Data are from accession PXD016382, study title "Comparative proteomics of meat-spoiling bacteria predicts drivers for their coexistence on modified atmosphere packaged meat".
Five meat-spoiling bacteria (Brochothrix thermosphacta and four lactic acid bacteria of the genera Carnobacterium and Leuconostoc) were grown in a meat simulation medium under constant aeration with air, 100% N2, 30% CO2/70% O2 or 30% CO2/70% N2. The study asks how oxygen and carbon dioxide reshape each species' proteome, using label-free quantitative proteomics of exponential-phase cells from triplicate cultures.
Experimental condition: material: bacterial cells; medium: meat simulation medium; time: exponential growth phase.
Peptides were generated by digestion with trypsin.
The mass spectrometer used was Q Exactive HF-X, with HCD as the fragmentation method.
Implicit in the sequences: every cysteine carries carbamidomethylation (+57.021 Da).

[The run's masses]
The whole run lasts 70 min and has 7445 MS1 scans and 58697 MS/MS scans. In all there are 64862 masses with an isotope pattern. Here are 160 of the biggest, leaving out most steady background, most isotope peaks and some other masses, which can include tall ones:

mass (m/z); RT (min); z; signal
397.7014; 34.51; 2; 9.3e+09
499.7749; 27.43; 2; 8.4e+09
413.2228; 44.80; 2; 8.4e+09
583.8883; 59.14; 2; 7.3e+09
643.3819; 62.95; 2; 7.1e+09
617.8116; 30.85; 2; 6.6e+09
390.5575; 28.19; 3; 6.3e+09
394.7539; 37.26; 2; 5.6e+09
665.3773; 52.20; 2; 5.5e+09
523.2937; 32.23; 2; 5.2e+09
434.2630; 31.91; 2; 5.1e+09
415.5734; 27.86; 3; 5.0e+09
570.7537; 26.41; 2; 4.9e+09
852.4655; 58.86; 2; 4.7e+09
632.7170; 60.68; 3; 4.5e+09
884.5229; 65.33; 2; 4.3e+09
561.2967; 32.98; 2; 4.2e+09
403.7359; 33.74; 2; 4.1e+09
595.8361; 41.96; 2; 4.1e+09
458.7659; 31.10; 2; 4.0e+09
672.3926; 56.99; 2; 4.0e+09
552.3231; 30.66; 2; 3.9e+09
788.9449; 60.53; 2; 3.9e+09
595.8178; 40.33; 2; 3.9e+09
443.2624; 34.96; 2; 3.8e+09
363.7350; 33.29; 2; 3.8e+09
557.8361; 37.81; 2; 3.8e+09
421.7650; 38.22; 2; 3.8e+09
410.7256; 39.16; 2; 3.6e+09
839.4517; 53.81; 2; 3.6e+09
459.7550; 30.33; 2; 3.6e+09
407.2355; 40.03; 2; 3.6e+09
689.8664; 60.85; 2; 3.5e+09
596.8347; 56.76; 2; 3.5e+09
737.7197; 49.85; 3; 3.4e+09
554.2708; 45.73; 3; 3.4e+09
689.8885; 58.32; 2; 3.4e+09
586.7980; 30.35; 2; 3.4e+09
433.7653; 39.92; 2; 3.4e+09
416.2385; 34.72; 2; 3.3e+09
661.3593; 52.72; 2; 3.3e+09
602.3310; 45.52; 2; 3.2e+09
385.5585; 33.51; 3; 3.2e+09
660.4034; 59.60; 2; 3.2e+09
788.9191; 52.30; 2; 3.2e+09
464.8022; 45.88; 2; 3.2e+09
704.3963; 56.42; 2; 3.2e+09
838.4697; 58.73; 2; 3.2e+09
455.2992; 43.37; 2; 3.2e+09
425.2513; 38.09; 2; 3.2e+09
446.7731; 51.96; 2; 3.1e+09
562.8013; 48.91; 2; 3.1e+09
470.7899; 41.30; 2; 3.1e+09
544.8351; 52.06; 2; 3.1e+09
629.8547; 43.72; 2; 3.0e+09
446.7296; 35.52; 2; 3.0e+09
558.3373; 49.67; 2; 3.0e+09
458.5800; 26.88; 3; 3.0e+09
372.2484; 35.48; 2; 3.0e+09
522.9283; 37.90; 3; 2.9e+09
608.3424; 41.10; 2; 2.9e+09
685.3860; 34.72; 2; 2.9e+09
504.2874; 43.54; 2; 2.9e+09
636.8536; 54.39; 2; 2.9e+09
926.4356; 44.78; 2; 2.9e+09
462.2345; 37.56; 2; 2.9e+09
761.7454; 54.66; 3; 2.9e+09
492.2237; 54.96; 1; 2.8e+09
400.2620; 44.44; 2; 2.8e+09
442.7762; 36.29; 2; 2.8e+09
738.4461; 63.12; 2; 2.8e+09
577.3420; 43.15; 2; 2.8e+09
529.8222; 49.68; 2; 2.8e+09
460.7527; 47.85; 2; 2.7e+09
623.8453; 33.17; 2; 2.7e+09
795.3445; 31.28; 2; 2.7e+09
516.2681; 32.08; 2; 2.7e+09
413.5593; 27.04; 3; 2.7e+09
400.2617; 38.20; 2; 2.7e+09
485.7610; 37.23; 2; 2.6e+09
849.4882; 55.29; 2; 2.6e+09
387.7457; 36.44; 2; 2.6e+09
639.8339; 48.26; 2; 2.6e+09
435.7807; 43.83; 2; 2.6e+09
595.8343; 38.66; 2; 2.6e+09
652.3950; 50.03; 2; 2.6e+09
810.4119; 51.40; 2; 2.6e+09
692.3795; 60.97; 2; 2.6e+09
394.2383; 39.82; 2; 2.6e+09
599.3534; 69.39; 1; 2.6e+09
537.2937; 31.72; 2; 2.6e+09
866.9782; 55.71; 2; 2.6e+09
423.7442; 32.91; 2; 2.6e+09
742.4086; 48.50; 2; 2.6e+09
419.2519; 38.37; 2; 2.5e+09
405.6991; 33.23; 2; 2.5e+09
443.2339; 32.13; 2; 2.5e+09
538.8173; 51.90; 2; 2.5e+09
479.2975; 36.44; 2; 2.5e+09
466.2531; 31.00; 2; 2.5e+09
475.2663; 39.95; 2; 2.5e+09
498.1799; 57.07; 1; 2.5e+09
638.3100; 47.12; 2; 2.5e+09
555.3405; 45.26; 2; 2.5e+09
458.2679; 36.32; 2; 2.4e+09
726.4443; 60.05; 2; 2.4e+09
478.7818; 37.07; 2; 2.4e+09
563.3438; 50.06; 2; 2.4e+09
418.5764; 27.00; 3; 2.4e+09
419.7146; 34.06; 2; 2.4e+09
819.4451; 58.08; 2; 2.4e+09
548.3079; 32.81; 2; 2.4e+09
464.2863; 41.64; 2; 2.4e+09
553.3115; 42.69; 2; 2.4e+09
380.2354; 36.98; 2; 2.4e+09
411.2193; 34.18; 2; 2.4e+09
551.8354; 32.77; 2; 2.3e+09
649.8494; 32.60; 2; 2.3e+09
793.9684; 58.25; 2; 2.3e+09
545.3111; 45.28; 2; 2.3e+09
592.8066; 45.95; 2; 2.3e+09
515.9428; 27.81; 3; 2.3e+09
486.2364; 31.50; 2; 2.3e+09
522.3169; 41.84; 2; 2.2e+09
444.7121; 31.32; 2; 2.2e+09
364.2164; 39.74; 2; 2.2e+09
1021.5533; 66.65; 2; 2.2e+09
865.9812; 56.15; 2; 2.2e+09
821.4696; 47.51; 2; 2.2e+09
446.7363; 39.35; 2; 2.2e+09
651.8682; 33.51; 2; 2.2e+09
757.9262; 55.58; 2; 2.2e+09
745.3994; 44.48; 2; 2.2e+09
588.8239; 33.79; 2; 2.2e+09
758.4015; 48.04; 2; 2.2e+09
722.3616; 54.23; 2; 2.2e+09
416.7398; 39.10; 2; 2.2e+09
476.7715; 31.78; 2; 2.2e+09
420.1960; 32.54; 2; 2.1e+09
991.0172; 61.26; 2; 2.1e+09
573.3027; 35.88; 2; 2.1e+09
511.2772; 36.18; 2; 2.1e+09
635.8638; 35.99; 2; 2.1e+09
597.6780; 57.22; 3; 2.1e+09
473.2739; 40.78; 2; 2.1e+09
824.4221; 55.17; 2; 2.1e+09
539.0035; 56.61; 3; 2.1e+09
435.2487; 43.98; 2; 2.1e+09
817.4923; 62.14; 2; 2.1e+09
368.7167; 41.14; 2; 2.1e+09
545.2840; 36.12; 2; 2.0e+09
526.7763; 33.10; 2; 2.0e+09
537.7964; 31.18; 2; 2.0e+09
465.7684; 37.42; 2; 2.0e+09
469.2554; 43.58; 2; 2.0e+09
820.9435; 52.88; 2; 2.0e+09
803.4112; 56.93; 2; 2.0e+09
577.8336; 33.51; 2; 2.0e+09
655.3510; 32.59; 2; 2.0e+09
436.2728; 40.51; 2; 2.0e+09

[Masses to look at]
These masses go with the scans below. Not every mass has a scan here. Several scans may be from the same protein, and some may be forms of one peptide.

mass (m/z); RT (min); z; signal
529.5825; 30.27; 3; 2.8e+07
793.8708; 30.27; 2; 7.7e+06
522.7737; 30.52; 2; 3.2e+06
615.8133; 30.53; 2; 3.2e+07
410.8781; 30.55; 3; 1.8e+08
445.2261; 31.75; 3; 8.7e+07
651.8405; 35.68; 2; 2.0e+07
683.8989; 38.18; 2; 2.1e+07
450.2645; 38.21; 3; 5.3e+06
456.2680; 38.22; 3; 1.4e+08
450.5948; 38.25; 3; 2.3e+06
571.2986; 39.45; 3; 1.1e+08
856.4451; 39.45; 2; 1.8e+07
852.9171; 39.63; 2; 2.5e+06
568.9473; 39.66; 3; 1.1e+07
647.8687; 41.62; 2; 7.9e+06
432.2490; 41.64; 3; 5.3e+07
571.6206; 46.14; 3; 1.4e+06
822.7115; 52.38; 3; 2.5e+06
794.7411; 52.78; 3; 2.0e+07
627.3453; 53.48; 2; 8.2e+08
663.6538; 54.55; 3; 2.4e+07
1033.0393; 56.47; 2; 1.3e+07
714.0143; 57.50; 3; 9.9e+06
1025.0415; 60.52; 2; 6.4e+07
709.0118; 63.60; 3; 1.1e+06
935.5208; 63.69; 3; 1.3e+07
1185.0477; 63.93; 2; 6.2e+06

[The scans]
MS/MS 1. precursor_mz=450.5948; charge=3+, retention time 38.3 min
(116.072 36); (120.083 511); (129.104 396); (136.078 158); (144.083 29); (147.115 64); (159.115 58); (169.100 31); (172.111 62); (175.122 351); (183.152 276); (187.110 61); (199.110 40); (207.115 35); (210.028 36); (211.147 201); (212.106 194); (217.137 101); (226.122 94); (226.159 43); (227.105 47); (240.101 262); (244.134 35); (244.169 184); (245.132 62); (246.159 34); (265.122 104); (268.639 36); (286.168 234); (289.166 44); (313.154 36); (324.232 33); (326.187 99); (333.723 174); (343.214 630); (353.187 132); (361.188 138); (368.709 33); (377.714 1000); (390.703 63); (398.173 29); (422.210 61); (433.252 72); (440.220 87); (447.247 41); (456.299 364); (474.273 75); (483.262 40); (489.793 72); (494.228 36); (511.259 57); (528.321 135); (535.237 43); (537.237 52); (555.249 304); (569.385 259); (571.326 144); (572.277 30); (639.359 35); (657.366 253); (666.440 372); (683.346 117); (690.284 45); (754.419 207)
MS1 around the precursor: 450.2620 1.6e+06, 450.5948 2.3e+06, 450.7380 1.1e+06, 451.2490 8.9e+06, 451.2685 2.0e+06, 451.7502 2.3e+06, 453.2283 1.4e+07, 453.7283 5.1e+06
Assigned peaks:
175.122 → y1+ +R
246.159 → y2+ +A
343.214 → y3+ +P
172.111 → y3++
456.299 → y4+ +L
569.385 → y5+ +L
666.440 → y6+ +P
333.723 → y6++
326.187 → y3-NH3+
489.793 → y9-H2O++
324.232 → int PLL
Ranking: {"[Gln->pyro-Glu]-QELSDKPLLPAR": "very likely, 90%"}
Protein: Quinol oxidase subunit 2 (qoxA, A0A1D2L6J8)

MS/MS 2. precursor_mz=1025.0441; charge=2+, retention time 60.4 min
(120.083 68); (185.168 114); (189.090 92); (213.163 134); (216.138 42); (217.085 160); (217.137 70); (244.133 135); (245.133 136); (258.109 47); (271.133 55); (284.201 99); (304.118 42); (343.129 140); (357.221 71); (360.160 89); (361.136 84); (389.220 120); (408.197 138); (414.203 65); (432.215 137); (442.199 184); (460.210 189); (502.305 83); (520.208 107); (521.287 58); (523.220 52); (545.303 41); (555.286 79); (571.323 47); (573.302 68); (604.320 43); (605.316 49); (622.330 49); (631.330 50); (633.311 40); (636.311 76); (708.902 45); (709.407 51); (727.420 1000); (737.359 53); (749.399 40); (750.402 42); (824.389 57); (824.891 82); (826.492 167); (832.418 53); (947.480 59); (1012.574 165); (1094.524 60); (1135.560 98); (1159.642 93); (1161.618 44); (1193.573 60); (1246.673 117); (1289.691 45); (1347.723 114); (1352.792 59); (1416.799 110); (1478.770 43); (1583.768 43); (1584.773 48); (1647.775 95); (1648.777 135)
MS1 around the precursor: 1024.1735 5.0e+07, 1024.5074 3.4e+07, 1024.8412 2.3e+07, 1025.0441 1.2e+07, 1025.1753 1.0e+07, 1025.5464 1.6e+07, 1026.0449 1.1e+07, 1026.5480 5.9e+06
Assigned peaks:
389.220 → y4+
502.305 → y5+ +L
727.420 → y7+ +PQ
826.492 → y8+ +V
1012.574 → y9+ +W
1159.642 → y10+ +F
1246.673 → y11+ +S
1347.723 → y12+ +T
1478.770 → y13+ +M
213.163 → b2+ +LV
284.201 → b3+ +A
185.168 → a2+
120.083 → imm. F
Ranking: {"LVAADTMTSFWVPQLGGQK": "near certain, 99%"}
Protein: Quinol oxidase subunit 2 (qoxA, A0A1D2L6J8)

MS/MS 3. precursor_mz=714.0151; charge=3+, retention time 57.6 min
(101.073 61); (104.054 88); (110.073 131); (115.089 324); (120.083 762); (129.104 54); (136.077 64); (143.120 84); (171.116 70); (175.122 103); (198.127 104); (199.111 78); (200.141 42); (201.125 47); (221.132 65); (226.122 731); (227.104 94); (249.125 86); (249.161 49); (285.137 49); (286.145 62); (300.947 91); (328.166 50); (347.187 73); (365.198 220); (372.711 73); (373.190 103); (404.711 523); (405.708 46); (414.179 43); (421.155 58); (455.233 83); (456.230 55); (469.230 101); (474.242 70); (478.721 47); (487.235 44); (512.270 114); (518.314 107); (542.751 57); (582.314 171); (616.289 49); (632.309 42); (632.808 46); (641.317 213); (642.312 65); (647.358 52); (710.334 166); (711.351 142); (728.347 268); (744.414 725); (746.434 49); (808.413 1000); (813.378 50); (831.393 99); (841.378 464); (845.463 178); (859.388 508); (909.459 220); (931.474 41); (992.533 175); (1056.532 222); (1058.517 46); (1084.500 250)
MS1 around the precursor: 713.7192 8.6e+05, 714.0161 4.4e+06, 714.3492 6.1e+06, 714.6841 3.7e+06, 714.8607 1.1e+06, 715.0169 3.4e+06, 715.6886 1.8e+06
Assigned peaks:
175.122 → y1+ +R
469.230 → y3+ +FM[Oxidation]
582.314 → y4+ +L
711.351 → y5+ +E
808.413 → y6+ +P
404.711 → y6++
909.459 → y7+ +T
455.233 → y7++
1056.532 → y8+ +F
365.198 → b3+ +NLH
512.270 → b4+ +F
641.317 → b5+ +E
728.347 → b6+ +S
859.388 → b7+ +M
478.721 → b8++ +P
1084.500 → b9+ +Q
542.751 → b9++
616.289 → b10++ +F
518.314 → y4-CH4SO+
647.358 → y5-CH4SO+
744.414 → y6-CH4SO+
372.711 → y6-CH4SO++
845.463 → y7-CH4SO+
992.533 → y8-CH4SO+
632.808 → y10-NH3++
347.187 → b3-H2O+
710.334 → b6-H2O+
841.378 → b7-H2O+
200.141 → a2+
831.393 → a7+
171.116 → int TP-CO
198.127 → int PQ-CO
199.111 → int TP
221.132 → int FT-CO
226.122 → int PQ
227.104 → int PE
249.125 → int FT
285.137 → int HF
373.190 → int PQF
474.242 → int PQFT
101.073 → imm. Q
104.054 → imm. M
110.073 → imm. H
120.083 → imm. F
Ranking: {"NLHFESMPQFTPELFM[Oxidation]R": "near certain, 99%"}
Protein: Peptide chain release factor 3 (prfC, A0A1D2K1X5)

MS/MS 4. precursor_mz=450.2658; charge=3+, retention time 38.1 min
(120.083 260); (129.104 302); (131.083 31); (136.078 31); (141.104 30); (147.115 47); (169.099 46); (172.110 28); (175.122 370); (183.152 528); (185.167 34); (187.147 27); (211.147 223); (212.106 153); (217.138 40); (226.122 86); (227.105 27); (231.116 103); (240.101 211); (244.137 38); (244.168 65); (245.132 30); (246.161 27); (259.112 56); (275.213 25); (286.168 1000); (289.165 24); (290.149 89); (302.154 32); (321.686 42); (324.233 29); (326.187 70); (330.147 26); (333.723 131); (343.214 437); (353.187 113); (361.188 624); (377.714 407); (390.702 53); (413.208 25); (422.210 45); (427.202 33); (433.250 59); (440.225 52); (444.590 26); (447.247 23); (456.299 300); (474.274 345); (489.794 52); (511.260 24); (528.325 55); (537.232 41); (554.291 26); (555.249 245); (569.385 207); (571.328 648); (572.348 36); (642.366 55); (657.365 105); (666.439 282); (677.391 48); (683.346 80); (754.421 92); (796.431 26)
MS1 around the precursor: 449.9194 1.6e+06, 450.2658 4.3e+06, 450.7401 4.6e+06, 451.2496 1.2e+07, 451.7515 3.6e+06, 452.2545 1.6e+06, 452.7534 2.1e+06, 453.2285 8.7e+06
Compared with scan 1, this peptide measures about 0.99 Da lighter. Recurring here: scan 1's y1+, y2+, y3+, y3++, y4+, y5+, y6+ and y6++.
Assigned peaks:
175.122 → y1+ +R
246.161 → y2+ +A
343.214 → y3+ +P
172.110 → y3++
456.299 → y4+ +L
569.385 → y5+ +L
666.439 → y6+ +P
333.723 → y6++
489.794 → y9++ +S[Dehydrated]DK
440.225 → b4+
555.249 → b5+ +D
683.346 → b6+ +K
390.702 → b7++ +P
447.247 → b8++ +L
326.187 → y3-NH3+
240.101 → b2-H2O+
353.187 → b3-H2O+
422.210 → b4-H2O+
537.232 → b5-H2O+
444.590 → prec-NH3+++
324.233 → int PLL
Ranking: {"QELS[Dehydrated]DKPLLPAR": "toss-up, 60%", "QELSD[Dehydrated]KPLLPAR": "long shot, 20%", "QE[Dehydrated]LSDKPLLPAR": "long shot, 5%"}
Protein: Quinol oxidase subunit 2 (qoxA, A0A1D2L6J8)

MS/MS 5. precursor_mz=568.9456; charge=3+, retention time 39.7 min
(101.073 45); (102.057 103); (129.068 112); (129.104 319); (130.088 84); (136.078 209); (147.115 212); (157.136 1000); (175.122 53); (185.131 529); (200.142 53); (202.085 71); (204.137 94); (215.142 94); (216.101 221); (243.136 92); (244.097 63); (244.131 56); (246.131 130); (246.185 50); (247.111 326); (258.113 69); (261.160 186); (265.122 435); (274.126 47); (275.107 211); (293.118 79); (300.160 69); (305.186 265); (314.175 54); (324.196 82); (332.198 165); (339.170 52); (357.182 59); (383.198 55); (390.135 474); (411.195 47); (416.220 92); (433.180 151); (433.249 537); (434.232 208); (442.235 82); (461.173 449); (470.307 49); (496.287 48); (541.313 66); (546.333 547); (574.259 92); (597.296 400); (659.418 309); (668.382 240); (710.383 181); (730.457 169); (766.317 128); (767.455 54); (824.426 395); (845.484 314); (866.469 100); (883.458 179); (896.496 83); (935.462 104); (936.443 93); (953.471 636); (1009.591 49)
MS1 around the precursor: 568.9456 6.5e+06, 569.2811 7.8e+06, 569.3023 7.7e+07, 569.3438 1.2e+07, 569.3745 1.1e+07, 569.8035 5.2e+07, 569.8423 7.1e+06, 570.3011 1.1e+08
Assigned peaks:
147.115 → y1+ +K
541.313 → y5+
883.458 → y8+ +PNM
442.235 → y8++
216.101 → b2+ +TN
416.220 → b4+ +LS
129.104 → y1-H2O+
130.088 → y1-NH3+
102.057 → imm. E
136.078 → imm. Y
Ranking: {"TNLSNYEPNMHGSLK": "very likely, 90%"}
Protein: Quinol oxidase subunit 2 (qoxA, A0A1D2L6J8)
Another precursor seems to contribute: EYDALITANK, 2+, precursor 569.30. Ions: y2+ 261.160, b2+ 293.118, y3+ 332.198, y4+ 433.249, y5+ 546.333, y6+ 659.418, y7+ 730.457, y8+ 845.484

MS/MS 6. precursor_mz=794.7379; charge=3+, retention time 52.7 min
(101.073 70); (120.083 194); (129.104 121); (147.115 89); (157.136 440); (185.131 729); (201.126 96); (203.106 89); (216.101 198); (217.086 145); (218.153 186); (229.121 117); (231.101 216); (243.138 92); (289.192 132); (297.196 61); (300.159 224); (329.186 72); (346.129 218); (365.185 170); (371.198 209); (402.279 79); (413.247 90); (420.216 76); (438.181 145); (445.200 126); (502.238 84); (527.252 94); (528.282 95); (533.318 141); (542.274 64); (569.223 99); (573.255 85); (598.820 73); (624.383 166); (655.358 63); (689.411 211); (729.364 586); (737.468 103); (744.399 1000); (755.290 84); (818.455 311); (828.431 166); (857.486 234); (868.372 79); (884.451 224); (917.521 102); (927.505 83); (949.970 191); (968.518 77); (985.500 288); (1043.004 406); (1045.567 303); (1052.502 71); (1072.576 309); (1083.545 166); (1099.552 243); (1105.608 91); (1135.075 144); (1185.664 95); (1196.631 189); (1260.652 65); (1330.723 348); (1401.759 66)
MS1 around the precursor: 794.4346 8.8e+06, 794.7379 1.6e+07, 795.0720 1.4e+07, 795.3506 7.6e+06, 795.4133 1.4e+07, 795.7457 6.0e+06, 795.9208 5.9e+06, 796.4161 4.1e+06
Assigned peaks:
147.115 → y1+ +K
218.153 → y2+ +A
289.192 → y3+ +A
402.279 → y4+ +L
533.318 → y5+ +M
689.411 → y7+ +GV
818.455 → y8+ +E
917.521 → y9+ +V
1105.608 → y11+ +ST
1330.723 → y13+ +PQ
1401.759 → y14+ +A
884.451 → y18++
949.970 → y19++ +M
985.500 → y20++ +A
1043.004 → y21++ +D
1099.552 → y22++ +I
1135.075 → y23++ +A
185.131 → b2+ +IA
413.247 → b4+ +ID
729.364 → b8+
1052.502 → b11+ +DHA
129.104 → y1-H2O+
201.126 → y2-NH3+
157.136 → a2+
216.101 → int QS
229.121 → int ID
300.159 → int AID
371.198 → int AIDA
101.073 → imm. Q
Ranking: {"IAIDAMGGDHAPQSTVEGVMLAAK": "very likely, 90%"}
Protein: Phosphate acyltransferase (plsX, A0A1D2LY31)

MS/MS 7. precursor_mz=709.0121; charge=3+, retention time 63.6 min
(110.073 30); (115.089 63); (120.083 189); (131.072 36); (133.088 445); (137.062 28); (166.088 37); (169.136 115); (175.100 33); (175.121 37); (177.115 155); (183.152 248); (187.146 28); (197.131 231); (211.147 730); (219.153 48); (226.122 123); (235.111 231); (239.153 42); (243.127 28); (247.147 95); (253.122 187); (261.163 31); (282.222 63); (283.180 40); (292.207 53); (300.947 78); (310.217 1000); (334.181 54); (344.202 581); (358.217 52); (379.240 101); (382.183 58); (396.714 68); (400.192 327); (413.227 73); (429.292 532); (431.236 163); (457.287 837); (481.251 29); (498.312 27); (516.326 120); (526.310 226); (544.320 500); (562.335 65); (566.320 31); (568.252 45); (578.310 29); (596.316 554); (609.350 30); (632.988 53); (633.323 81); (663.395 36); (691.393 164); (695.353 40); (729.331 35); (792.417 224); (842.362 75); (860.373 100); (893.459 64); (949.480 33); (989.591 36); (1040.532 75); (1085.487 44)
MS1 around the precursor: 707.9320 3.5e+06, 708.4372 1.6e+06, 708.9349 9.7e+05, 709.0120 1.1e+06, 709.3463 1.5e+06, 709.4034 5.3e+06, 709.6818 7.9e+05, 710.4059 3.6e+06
Assigned peaks:
175.121 → y1+ +R
566.320 → y4+ +LFM
792.417 → y6+ +PE
396.714 → y6++
893.459 → y7+ +T
1040.532 → y8+ +F
729.331 → b6+
860.373 → b7+ +M
1085.487 → b9+ +PQ
842.362 → b7-H2O+
110.073 → imm. H
120.083 → imm. F
Ranking: {"N[Deamidated]LHFESMPQFTPELFMR": "very likely, 85%", "something else": "long shot, 15%"}
Protein: Peptide chain release factor 3 (prfC, A0A1D2K1X5)

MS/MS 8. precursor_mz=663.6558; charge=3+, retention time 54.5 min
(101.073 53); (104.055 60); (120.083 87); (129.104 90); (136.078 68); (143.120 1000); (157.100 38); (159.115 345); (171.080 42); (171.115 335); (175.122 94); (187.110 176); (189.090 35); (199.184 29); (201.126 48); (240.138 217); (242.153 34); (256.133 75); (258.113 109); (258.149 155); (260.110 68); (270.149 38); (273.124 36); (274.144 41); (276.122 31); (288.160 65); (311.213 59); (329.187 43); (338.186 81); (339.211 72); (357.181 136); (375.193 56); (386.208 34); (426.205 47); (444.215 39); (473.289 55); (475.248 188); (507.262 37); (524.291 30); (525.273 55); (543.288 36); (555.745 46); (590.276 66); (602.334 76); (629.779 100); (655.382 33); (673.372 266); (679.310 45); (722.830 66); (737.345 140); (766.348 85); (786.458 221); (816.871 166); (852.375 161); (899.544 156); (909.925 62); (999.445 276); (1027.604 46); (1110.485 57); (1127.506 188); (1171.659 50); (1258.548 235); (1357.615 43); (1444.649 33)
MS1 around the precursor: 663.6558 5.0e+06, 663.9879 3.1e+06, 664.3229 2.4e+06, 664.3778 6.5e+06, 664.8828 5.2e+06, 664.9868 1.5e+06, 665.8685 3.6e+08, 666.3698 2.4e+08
Assigned peaks:
175.122 → y1+ +R
338.186 → y2+ +Y
475.248 → y3+ +H
590.276 → y4+ +D
737.345 → y5+ +F
852.375 → y6+ +D
999.445 → y7+ +F
1127.506 → y8+ +Q
1258.548 → y9+ +M
629.779 → y9++
1357.615 → y10+ +V
679.310 → y10++
1444.649 → y11+ +S
722.830 → y11++
766.348 → y12++ +S
816.871 → y13++ +T
909.925 → y15++ +SV
171.115 → b2+ +GI
258.149 → b3+ +S
1110.485 → y8-NH3+
555.745 → y8-NH3++
240.138 → b3-H2O+
339.211 → b4-H2O+
143.120 → a2+
159.115 → int SV-CO
171.080 → int TS-H2O
187.110 → int SV
189.090 → int TS
201.126 → int IS
256.133 → int SSV-H2O
258.113 → int TSS-H2O
260.110 → int MQ
270.149 → int SVT-H2O
274.144 → int SSV
276.122 → int TSS
288.160 → int SVT
375.193 → int SVTS
101.073 → imm. Q
104.055 → imm. M
120.083 → imm. F
136.078 → imm. Y
Ranking: {"GISVTSSVMQFDFDHYR": "near certain, 99%"}
Protein: Peptide chain release factor 3 (prfC, A0A1D2K1X5)
Another precursor seems to contribute: GVGSQLIAEALNR, 2+, precursor 664.38. Ions: b2+ 157.100, y4+ 473.289, y5+ 602.334, b7+ 655.382, y6+ 673.372, y7+ 786.458, y8+ 899.544, y9+ 1027.604, y11+ 1171.659

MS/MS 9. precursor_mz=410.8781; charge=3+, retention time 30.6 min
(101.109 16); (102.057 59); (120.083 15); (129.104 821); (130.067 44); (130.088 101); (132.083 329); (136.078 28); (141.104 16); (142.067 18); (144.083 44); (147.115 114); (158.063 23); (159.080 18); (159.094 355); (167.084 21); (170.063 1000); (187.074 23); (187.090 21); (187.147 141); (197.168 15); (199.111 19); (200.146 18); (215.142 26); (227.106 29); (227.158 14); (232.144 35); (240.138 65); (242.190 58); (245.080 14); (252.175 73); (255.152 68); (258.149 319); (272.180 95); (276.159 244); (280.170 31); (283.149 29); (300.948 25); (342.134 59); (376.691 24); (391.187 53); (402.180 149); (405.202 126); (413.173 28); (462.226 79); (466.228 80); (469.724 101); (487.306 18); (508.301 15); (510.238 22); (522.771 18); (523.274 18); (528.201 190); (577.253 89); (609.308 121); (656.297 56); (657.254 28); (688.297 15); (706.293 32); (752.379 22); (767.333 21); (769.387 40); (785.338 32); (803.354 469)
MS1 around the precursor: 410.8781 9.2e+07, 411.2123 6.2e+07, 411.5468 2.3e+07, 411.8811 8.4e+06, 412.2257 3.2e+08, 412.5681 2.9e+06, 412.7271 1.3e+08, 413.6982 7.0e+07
Assigned peaks:
147.115 → y1+ +K
276.159 → y2+ +E
391.187 → y3+ +D
462.226 → y4+ +A
577.253 → y5+ +D
706.293 → y6+ +E
803.354 → y7+ +P
402.180 → y7++
466.228 → y8++ +K
522.771 → y9++ +I
129.104 → y1-H2O+
130.088 → y1-NH3+
258.149 → y2-H2O+
187.090 → y3-H2O++
785.338 → y7-H2O+
508.301 → b4-NH3+
376.691 → b6-NH3++
469.724 → b8-NH3++
272.180 → a2+
405.202 → prec-NH3+++
159.080 → int DA-CO
187.074 → int DA
199.111 → int PE-CO
227.106 → int PE
242.190 → int IK
245.080 → int ED
342.134 → int PED
413.173 → int PEDA
528.201 → int PEDAD
101.109 → imm. K
102.057 → imm. E
159.094 → imm. W
523.274 → y9++ 13C
Ranking: {"WIKPEDADEK": "near certain, 99%"}
Protein: Peptide chain release factor 3 (prfC, A0A1D2K1X5)

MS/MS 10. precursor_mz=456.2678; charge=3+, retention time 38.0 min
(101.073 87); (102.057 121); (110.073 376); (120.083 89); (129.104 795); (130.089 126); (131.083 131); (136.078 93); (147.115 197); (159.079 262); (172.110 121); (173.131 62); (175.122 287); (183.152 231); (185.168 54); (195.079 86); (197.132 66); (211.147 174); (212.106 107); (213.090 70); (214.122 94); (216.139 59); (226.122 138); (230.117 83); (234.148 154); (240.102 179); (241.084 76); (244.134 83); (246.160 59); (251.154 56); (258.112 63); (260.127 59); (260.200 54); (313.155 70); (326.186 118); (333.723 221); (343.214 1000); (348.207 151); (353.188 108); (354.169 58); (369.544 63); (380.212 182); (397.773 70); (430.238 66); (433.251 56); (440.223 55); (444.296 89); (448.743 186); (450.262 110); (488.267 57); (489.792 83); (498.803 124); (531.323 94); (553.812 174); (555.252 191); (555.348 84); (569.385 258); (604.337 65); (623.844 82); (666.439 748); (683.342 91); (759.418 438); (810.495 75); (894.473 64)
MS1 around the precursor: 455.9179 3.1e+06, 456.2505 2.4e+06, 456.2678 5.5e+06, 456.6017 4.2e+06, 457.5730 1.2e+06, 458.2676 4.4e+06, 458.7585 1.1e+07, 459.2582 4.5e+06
Against scan 1, this peptide measures about 17.02 Da heavier. The peaks in common include scan 1's y1+, y2+, y3+, y3++, y5+, y6+ and y6++.
Assigned peaks:
175.122 → y1+ +R
246.160 → y2+ +A
343.214 → y3+ +P
172.110 → y3++
569.385 → y5+ +LL
666.439 → y6+ +P
333.723 → y6++
397.773 → y7++ +K
498.803 → y9++ +SD
555.348 → y10++ +L
258.112 → b2+ +QE
326.186 → y3-NH3+
489.792 → y9-H2O++
240.102 → b2-H2O+
241.084 → b2-NH3+
353.188 → b3-H2O+
354.169 → b3-NH3+
440.223 → b4-H2O+
555.252 → b5-H2O+
683.342 → b6-H2O+
894.473 → b8-NH3+
101.073 → a1+
230.117 → a2+
450.262 → prec-H2O+++
183.152 → int PL-CO
211.147 → int PL
216.139 → int DK-CO
244.134 → int DK
102.057 → imm. E
Ranking: {"QELSDKPLLPAR": "near certain, 99%"}
Protein: Quinol oxidase subunit 2 (qoxA, A0A1D2L6J8)

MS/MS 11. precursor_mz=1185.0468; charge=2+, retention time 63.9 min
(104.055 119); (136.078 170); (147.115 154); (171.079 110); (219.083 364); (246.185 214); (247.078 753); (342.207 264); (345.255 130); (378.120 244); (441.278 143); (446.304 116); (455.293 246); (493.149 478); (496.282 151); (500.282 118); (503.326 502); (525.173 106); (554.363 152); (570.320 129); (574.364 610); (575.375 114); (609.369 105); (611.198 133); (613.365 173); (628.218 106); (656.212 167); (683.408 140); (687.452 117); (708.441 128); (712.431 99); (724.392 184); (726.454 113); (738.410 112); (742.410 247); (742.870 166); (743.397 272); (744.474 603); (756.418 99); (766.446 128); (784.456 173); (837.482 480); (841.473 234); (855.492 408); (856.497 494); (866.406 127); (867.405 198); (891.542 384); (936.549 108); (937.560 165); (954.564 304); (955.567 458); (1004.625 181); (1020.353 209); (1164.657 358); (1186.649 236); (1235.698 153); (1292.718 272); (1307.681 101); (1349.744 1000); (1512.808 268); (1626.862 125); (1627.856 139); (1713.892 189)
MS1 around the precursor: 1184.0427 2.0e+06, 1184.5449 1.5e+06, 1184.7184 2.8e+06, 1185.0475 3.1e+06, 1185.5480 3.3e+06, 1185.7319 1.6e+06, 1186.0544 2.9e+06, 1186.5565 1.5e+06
Assigned peaks:
147.115 → y1+ +K
246.185 → y2+ +V
345.255 → y3+ +V
446.304 → y4+ +T
503.326 → y5+ +G
574.364 → y6+ +A
687.452 → y7+ +L
744.474 → y8+ +G
891.542 → y9+ +F
1004.625 → y10+ +L
1164.657 → y11+ +C
1235.698 → y12+ +A
1292.718 → y13+ +G
1349.744 → y14+ +G
1512.808 → y15+ +Y
1626.862 → y16+ +N
1713.892 → y17+ +S
247.078 → b2+ +DM
378.120 → b3+ +M
493.149 → b4+ +D
656.212 → b5+ +Y
1020.353 → b8+ +SNY
726.454 → y8-H2O+
219.083 → a2+
628.218 → a5+
104.055 → imm. M
136.078 → imm. Y
1627.856 → y16+ 13C
Ranking: {"DMMDYSNYGGACLFGLAGTVVK": "near certain, 99%"}
Protein: Phosphate acyltransferase (plsX, A0A1D2LY31)

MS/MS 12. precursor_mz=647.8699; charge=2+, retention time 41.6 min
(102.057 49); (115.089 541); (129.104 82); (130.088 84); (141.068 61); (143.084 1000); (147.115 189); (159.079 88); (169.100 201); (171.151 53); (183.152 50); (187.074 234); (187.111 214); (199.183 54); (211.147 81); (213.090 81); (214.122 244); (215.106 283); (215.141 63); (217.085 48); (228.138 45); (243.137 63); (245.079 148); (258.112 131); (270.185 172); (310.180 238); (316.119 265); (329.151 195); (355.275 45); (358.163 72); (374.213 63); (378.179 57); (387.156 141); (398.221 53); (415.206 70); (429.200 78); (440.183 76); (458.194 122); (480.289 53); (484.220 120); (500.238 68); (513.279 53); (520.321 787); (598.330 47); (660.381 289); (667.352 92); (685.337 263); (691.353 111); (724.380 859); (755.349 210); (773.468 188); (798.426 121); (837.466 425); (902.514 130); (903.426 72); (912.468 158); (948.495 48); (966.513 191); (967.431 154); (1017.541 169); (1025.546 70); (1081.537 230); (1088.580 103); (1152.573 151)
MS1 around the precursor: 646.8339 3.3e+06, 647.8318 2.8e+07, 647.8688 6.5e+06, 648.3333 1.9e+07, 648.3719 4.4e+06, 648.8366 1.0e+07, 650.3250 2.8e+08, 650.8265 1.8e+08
Assigned peaks:
147.115 → y1+ +K
398.221 → y3+ +HN
685.337 → y6+ +GTE
798.426 → y7+ +I
912.468 → y8+ +N
1025.546 → y9+ +L
513.279 → y9++
598.330 → y11++ +GL
270.185 → b3+ +VGL
130.088 → y1-NH3+
480.289 → b5-NH3+
129.104 → a2+
102.057 → imm. E
Ranking: {"VGLLNIGTEHNK": "very likely, 90%"}
Protein: Phosphate acyltransferase (plsX, A0A1D2LY31)
Another precursor seems to contribute: AAADELGM[Oxidation]PLYK, 2+, precursor 647.83. Ions: b2+ 143.084, b3+ 214.122, y2+ 310.180, b4+ 329.151, b5+ 458.194, y4+ 520.321, y6+ 724.380, y7+ 837.466, y8+ 966.513, y9+ 1081.537, y10+ 1152.573

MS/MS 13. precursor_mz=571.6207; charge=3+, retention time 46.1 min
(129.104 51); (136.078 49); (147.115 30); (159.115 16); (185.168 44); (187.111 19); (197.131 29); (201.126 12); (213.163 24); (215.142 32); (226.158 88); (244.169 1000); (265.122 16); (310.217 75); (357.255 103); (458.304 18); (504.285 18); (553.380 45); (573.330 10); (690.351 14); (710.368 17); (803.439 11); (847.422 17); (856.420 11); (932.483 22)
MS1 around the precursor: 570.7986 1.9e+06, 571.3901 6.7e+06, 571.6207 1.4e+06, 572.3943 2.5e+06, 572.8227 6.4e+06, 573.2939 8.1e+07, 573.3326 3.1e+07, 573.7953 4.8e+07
Assigned peaks:
147.115 → y1+ +K
573.330 → y5+
710.368 → y12++
265.122 → a2+
136.078 → imm. Y
Ranking: {"YEDEADRFIPLTDK via the M+1 peak": "toss-up, 60%", "something else": "toss-up, 40%"}
Protein: Peptide chain release factor 3 (prfC, A0A1D2K1X5), if the peptide is right

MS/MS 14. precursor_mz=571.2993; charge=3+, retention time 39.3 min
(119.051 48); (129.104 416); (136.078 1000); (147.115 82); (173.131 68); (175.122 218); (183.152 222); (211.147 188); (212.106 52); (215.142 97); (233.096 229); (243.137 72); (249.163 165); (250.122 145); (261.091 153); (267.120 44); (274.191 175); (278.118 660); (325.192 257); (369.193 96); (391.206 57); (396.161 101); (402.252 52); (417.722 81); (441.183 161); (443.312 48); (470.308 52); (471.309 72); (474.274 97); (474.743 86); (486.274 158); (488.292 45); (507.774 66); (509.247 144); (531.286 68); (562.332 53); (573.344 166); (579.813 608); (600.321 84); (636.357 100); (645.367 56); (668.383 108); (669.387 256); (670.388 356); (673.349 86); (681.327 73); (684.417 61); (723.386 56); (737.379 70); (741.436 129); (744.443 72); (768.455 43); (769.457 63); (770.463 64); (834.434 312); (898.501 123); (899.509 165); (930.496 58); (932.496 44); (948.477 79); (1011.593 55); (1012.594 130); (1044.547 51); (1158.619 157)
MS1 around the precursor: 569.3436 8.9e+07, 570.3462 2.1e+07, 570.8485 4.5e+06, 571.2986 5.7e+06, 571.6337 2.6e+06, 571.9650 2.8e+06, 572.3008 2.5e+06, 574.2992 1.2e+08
Assigned peaks:
147.115 → y1+ +K
486.274 → y4+ +PNQ
600.321 → y5+ +N
737.379 → y6+ +H
369.193 → y6++
834.434 → y7+ +P
417.722 → y7++
948.477 → y8+ +N
474.743 → y8++
531.286 → y9++ +L
1158.619 → y10+ +P
579.813 → y10++
636.357 → y11++ +I
278.118 → b2+ +YN
441.183 → b3+ +Y
129.104 → y1-H2O+
1044.547 → y9-NH3+
261.091 → b2-NH3+
250.122 → a2+
183.152 → int IP-CO
211.147 → int IP
212.106 → int NP
325.192 → int PLN
391.206 → int NYI
673.349 → int PLNPHN
136.078 → imm. Y
Ranking: {"YNYIPLNPHNPNQK": "near certain, 99%"}
Protein: Quinol oxidase subunit 2 (qoxA, A0A1D2L6J8)

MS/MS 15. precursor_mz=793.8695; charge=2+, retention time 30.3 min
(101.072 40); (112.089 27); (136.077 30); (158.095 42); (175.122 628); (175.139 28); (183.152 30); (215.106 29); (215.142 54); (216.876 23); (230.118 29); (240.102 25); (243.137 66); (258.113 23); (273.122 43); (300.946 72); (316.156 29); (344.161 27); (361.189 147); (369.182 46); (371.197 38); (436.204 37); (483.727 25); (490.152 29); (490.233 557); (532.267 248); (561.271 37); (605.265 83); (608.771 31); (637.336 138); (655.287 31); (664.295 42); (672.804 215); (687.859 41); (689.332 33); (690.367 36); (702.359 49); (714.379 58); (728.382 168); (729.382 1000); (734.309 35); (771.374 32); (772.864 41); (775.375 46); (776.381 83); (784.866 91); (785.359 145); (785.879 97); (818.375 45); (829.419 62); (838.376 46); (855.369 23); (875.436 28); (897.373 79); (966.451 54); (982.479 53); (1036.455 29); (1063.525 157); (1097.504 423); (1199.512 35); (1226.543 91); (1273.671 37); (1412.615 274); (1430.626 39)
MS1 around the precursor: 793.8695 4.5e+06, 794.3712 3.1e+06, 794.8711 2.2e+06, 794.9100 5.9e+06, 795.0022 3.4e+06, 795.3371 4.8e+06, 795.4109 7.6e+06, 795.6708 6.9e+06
Assigned peaks:
175.122 → y1+ +R
361.189 → y3+ +AD
490.233 → y4+ +E
734.309 → y6+ +ED
897.373 → y7+ +Y
608.771 → y9++ +YR
672.804 → y10++ +Q
243.137 → b2+ +IE
371.197 → b3+ +Q
690.367 → b5+ +YR
982.479 → b7+ +YE
1097.504 → b8+ +D
1226.543 → b9+ +E
1412.615 → b11+ +AD
158.095 → y1-NH3+
273.122 → y2-NH3+
344.161 → y3-NH3+
1036.455 → y8-NH3+
1199.512 → y9-NH3+
664.295 → y10-NH3++
605.265 → b9-NH3++
215.142 → a2+
784.866 → prec-H2O++
785.359 → prec-NH3++
230.118 → int EQ-CO
240.102 → int EQ-H2O
258.113 → int EQ
101.072 → imm. Q
112.089 → imm. R-NH3
136.077 → imm. Y
Ranking: {"IEQYRYEDEADR": "near certain, 99%"}
Protein: Peptide chain release factor 3 (prfC, A0A1D2K1X5)

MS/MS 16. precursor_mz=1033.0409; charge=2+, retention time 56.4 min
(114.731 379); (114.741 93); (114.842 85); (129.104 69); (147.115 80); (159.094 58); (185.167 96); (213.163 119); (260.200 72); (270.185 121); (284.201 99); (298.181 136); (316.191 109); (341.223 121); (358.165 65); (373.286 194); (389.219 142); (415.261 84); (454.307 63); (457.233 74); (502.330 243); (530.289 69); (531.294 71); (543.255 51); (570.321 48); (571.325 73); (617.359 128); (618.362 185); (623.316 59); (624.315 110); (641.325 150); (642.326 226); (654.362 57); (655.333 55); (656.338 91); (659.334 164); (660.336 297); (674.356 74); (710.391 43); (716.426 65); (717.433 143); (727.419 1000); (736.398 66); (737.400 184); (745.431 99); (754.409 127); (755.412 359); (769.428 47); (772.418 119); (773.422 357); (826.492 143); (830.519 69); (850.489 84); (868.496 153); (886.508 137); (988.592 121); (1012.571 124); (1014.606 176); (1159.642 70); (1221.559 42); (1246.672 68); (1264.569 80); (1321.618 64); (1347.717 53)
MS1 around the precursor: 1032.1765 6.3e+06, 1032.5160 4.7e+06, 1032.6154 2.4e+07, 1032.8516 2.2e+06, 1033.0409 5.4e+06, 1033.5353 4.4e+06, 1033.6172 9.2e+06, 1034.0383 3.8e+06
Compared with scan 2, this peptide measures about 15.99 Da heavier. Shared peaks include that scan's b3+, y4+, y7+, y8+, y9+, y10+, y11+ and y12+.
Assigned peaks:
147.115 → y1+ +K
389.219 → y4+ +GGQ
727.419 → y7+ +PQL
826.492 → y8+ +V
1012.571 → y9+ +W
1159.642 → y10+ +F
1246.672 → y11+ +S
1347.717 → y12+ +T
213.163 → b2+ +LV
284.201 → b3+ +A
129.104 → y1-H2O+
710.391 → y7-NH3+
185.167 → a2+
159.094 → imm. W
Ranking: {"LVAADTM[Oxidation]TSFWVPQLGGQK": "near certain, 99%"}
Protein: Quinol oxidase subunit 2 (qoxA, A0A1D2L6J8)

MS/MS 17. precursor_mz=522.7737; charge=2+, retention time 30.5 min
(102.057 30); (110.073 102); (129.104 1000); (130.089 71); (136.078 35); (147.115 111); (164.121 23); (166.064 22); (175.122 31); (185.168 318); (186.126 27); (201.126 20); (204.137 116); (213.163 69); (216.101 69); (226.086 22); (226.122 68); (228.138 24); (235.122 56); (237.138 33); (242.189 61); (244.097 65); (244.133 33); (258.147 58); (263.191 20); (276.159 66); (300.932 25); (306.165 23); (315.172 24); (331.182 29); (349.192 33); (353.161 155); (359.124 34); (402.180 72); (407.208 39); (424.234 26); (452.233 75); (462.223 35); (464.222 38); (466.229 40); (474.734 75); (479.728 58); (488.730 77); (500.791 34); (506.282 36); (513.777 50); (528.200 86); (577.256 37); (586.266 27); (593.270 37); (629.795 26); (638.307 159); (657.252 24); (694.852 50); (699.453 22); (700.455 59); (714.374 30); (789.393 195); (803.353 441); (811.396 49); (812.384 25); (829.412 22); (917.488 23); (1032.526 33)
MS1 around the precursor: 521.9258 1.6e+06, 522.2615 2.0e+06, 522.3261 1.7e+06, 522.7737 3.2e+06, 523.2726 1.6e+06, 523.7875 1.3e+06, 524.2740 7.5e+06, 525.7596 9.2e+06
Compared with scan 9, this peptide measures about 186.08 Da lighter. Recurring here: scan 9's y1+, y2+, y4+, y5+, y7+, y7++ and y8++.
Assigned peaks:
147.115 → y1+ +K
276.159 → y2+ +E
462.223 → y4+ +AD
577.256 → y5+ +D
803.353 → y7+ +PE
402.180 → y7++
466.229 → y8++ +K
242.189 → b2+ +IK
129.104 → y1-H2O+
130.089 → y1-NH3+
258.147 → y2-H2O+
528.200 → int PEDAD
102.057 → imm. E
Ranking: {"IKPEDADEK": "near certain, 99%"}
Protein: Peptide chain release factor 3 (prfC, A0A1D2K1X5)

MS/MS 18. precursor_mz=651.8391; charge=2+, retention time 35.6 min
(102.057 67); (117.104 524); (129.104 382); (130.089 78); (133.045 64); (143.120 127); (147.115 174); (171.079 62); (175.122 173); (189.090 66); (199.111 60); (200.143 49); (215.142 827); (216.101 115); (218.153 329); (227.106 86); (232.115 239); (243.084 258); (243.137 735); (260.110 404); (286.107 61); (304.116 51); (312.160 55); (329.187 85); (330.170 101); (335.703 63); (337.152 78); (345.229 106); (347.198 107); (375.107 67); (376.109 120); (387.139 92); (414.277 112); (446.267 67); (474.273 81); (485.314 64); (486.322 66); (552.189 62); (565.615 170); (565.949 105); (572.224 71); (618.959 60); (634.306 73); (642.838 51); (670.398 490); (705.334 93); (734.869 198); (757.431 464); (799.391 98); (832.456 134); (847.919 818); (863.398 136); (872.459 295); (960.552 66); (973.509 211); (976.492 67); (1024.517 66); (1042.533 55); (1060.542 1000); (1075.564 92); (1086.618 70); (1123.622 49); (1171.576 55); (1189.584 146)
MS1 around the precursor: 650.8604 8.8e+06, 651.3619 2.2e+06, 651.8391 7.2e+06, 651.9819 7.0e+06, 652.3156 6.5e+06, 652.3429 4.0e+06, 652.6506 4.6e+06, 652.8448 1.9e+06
Assigned peaks:
175.122 → y1+ +R
345.229 → y3+ +AV
474.273 → y4+ +E
670.398 → y6+ +PV
335.703 → y6++
757.431 → y7+ +S
872.459 → y8+ +D
973.509 → y9+ +T
1060.542 → y10+ +S
1189.584 → y11+ +E
243.137 → b2+ +IE
330.170 → b3+ +S
1042.533 → y10-H2O+
1171.576 → y11-H2O+
312.160 → b3-H2O+
215.142 → a2+
642.838 → prec-H2O++
171.079 → int ST-H2O
189.090 → int ST
286.107 → int STD-H2O
304.116 → int STD
102.057 → imm. E
Ranking: {"IESTDSPVEAVR": "near certain, 99%"}
Protein: Phosphate acyltransferase (plsX, A0A1D2LY31)
Another precursor seems to contribute: VCPECGQYKGETVVEAK, 3+, precursor 651.98. Ions: y1+ 147.115, y2+ 218.153, b2+ 260.110, y3+ 347.198, y4+ 446.267, y8+ 832.456, y9+ 960.552, y10+ 1123.622

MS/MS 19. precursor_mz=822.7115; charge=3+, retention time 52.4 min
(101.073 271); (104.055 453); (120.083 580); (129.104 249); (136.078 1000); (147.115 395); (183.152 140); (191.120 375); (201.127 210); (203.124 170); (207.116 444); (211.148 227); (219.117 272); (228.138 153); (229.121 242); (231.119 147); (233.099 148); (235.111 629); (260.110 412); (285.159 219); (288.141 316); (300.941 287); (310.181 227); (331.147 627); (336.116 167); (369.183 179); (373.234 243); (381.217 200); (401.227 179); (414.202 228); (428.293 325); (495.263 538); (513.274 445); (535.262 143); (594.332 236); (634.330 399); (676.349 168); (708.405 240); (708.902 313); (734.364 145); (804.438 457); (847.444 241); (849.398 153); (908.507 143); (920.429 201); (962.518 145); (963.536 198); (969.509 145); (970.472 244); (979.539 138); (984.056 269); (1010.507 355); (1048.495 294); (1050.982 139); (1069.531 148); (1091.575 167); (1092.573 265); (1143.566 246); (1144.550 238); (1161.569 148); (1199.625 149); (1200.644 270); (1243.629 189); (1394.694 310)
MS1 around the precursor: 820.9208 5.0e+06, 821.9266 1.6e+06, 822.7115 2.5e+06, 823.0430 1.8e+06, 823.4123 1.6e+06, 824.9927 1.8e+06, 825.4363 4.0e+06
Assigned peaks:
147.115 → y1+ +K
310.181 → y2+ +Y
734.364 → y6+
920.429 → y8+ +AD
1161.569 → y10+ +LQ
1050.982 → y18++
235.111 → b2+ +YA
129.104 → y1-H2O+
1143.566 → y10-H2O+
1144.550 → y10-NH3+
207.116 → a2+
101.073 → imm. Q
104.055 → imm. M
120.083 → imm. F
136.078 → imm. Y
Ranking: {"YAMTGM[Oxidation]QMDLFLQADHEGTYK": "toss-up, 45%", "YAMTGMQM[Oxidation]DLFLQADHEGTYK": "toss-up, 40%", "something else": "long shot, 15%"}
Protein: Quinol oxidase subunit 2 (qoxA, A0A1D2L6J8)
Another precursor seems to contribute: MQALGYAYAM[Oxidation]VPAIK, 2+, precursor 821.93. Ions: b2+ 260.110, b3+ 331.147, y4+ 428.293, y8+ 908.507, y9+ 979.539, y11+ 1199.625

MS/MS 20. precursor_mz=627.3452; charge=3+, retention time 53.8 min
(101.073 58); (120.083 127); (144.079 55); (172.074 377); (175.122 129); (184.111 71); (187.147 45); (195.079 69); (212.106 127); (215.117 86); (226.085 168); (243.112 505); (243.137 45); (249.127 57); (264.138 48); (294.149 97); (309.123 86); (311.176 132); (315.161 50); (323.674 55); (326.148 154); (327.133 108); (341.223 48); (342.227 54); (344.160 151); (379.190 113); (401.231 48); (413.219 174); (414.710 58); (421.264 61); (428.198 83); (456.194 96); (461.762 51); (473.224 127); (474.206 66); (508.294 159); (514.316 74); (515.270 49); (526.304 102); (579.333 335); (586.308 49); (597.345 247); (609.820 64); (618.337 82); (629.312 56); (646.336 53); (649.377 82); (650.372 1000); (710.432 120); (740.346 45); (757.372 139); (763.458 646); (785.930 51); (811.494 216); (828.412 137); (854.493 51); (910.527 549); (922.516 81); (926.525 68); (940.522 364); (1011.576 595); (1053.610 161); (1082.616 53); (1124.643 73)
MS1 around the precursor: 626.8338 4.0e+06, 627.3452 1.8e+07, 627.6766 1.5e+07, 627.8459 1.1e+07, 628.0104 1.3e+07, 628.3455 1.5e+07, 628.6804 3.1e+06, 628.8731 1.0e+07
Assigned peaks: nothing assigned
Ranking: unknown

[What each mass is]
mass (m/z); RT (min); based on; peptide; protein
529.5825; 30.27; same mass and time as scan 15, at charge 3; IEQYRYEDEADR; prfC
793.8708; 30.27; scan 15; IEQYRYEDEADR; prfC
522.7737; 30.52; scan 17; IKPEDADEK; prfC
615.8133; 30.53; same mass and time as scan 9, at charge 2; WIKPEDADEK; prfC
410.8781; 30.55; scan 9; WIKPEDADEK; prfC
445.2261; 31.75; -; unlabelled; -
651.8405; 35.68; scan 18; IESTDSPVEAVR; plsX
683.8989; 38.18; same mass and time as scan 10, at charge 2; QELSDKPLLPAR; qoxA
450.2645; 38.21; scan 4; QELS[Dehydrated]DKPLLPAR (site uncertain); qoxA
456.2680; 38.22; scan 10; QELSDKPLLPAR; qoxA
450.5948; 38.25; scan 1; [Gln->pyro-Glu]-QELSDKPLLPAR; qoxA
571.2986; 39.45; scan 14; YNYIPLNPHNPNQK; qoxA
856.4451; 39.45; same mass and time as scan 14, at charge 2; YNYIPLNPHNPNQK; qoxA
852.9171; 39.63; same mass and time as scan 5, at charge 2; TNLSNYEPNMHGSLK; qoxA
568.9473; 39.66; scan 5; TNLSNYEPNMHGSLK; qoxA
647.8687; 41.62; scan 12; VGLLNIGTEHNK; plsX
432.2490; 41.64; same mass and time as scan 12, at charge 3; VGLLNIGTEHNK; plsX
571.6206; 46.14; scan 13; YEDEADRFIPLTDK via the M+1 peak (uncertain); prfC, if the peptide is right
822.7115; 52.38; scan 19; YAMTGM[Oxidation]QMDLFLQADHEGTYK (site uncertain); qoxA
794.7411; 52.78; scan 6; IAIDAMGGDHAPQSTVEGVMLAAK; plsX
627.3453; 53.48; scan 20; unlabelled; -
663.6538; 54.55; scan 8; GISVTSSVMQFDFDHYR; prfC
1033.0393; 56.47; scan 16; LVAADTM[Oxidation]TSFWVPQLGGQK; qoxA
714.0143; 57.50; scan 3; NLHFESMPQFTPELFM[Oxidation]R; prfC
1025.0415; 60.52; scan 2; LVAADTMTSFWVPQLGGQK; qoxA
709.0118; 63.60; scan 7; N[Deamidated]LHFESMPQFTPELFMR; prfC
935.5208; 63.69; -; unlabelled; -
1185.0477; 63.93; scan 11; DMMDYSNYGGACLFGLAGTVVK; plsX

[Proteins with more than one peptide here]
- Scans 1, 2, 4, 5, 10, 14, 16 and 19: 5 peptides of Quinol oxidase subunit 2 (qoxA, A0A1D2L6J8). These scans cover residues 72-86, 164-203 and 285-310 of its 336 residues.
- Scans 3, 7, 8, 9, 15 and 17: 5 peptides of Peptide chain release factor 3 (prfC, A0A1D2K1X5). These scans cover residues 66-82, 189-200, 384-400 and 473-482 of its 524 residues. Scan 13 may belong here too.
- Scans 6, 11, 12 and 18: 4 peptides of Phosphate acyltransferase (plsX, A0A1D2LY31). These scans cover residues 3-26, 61-72, 172-183 and 271-292 of its 336 residues.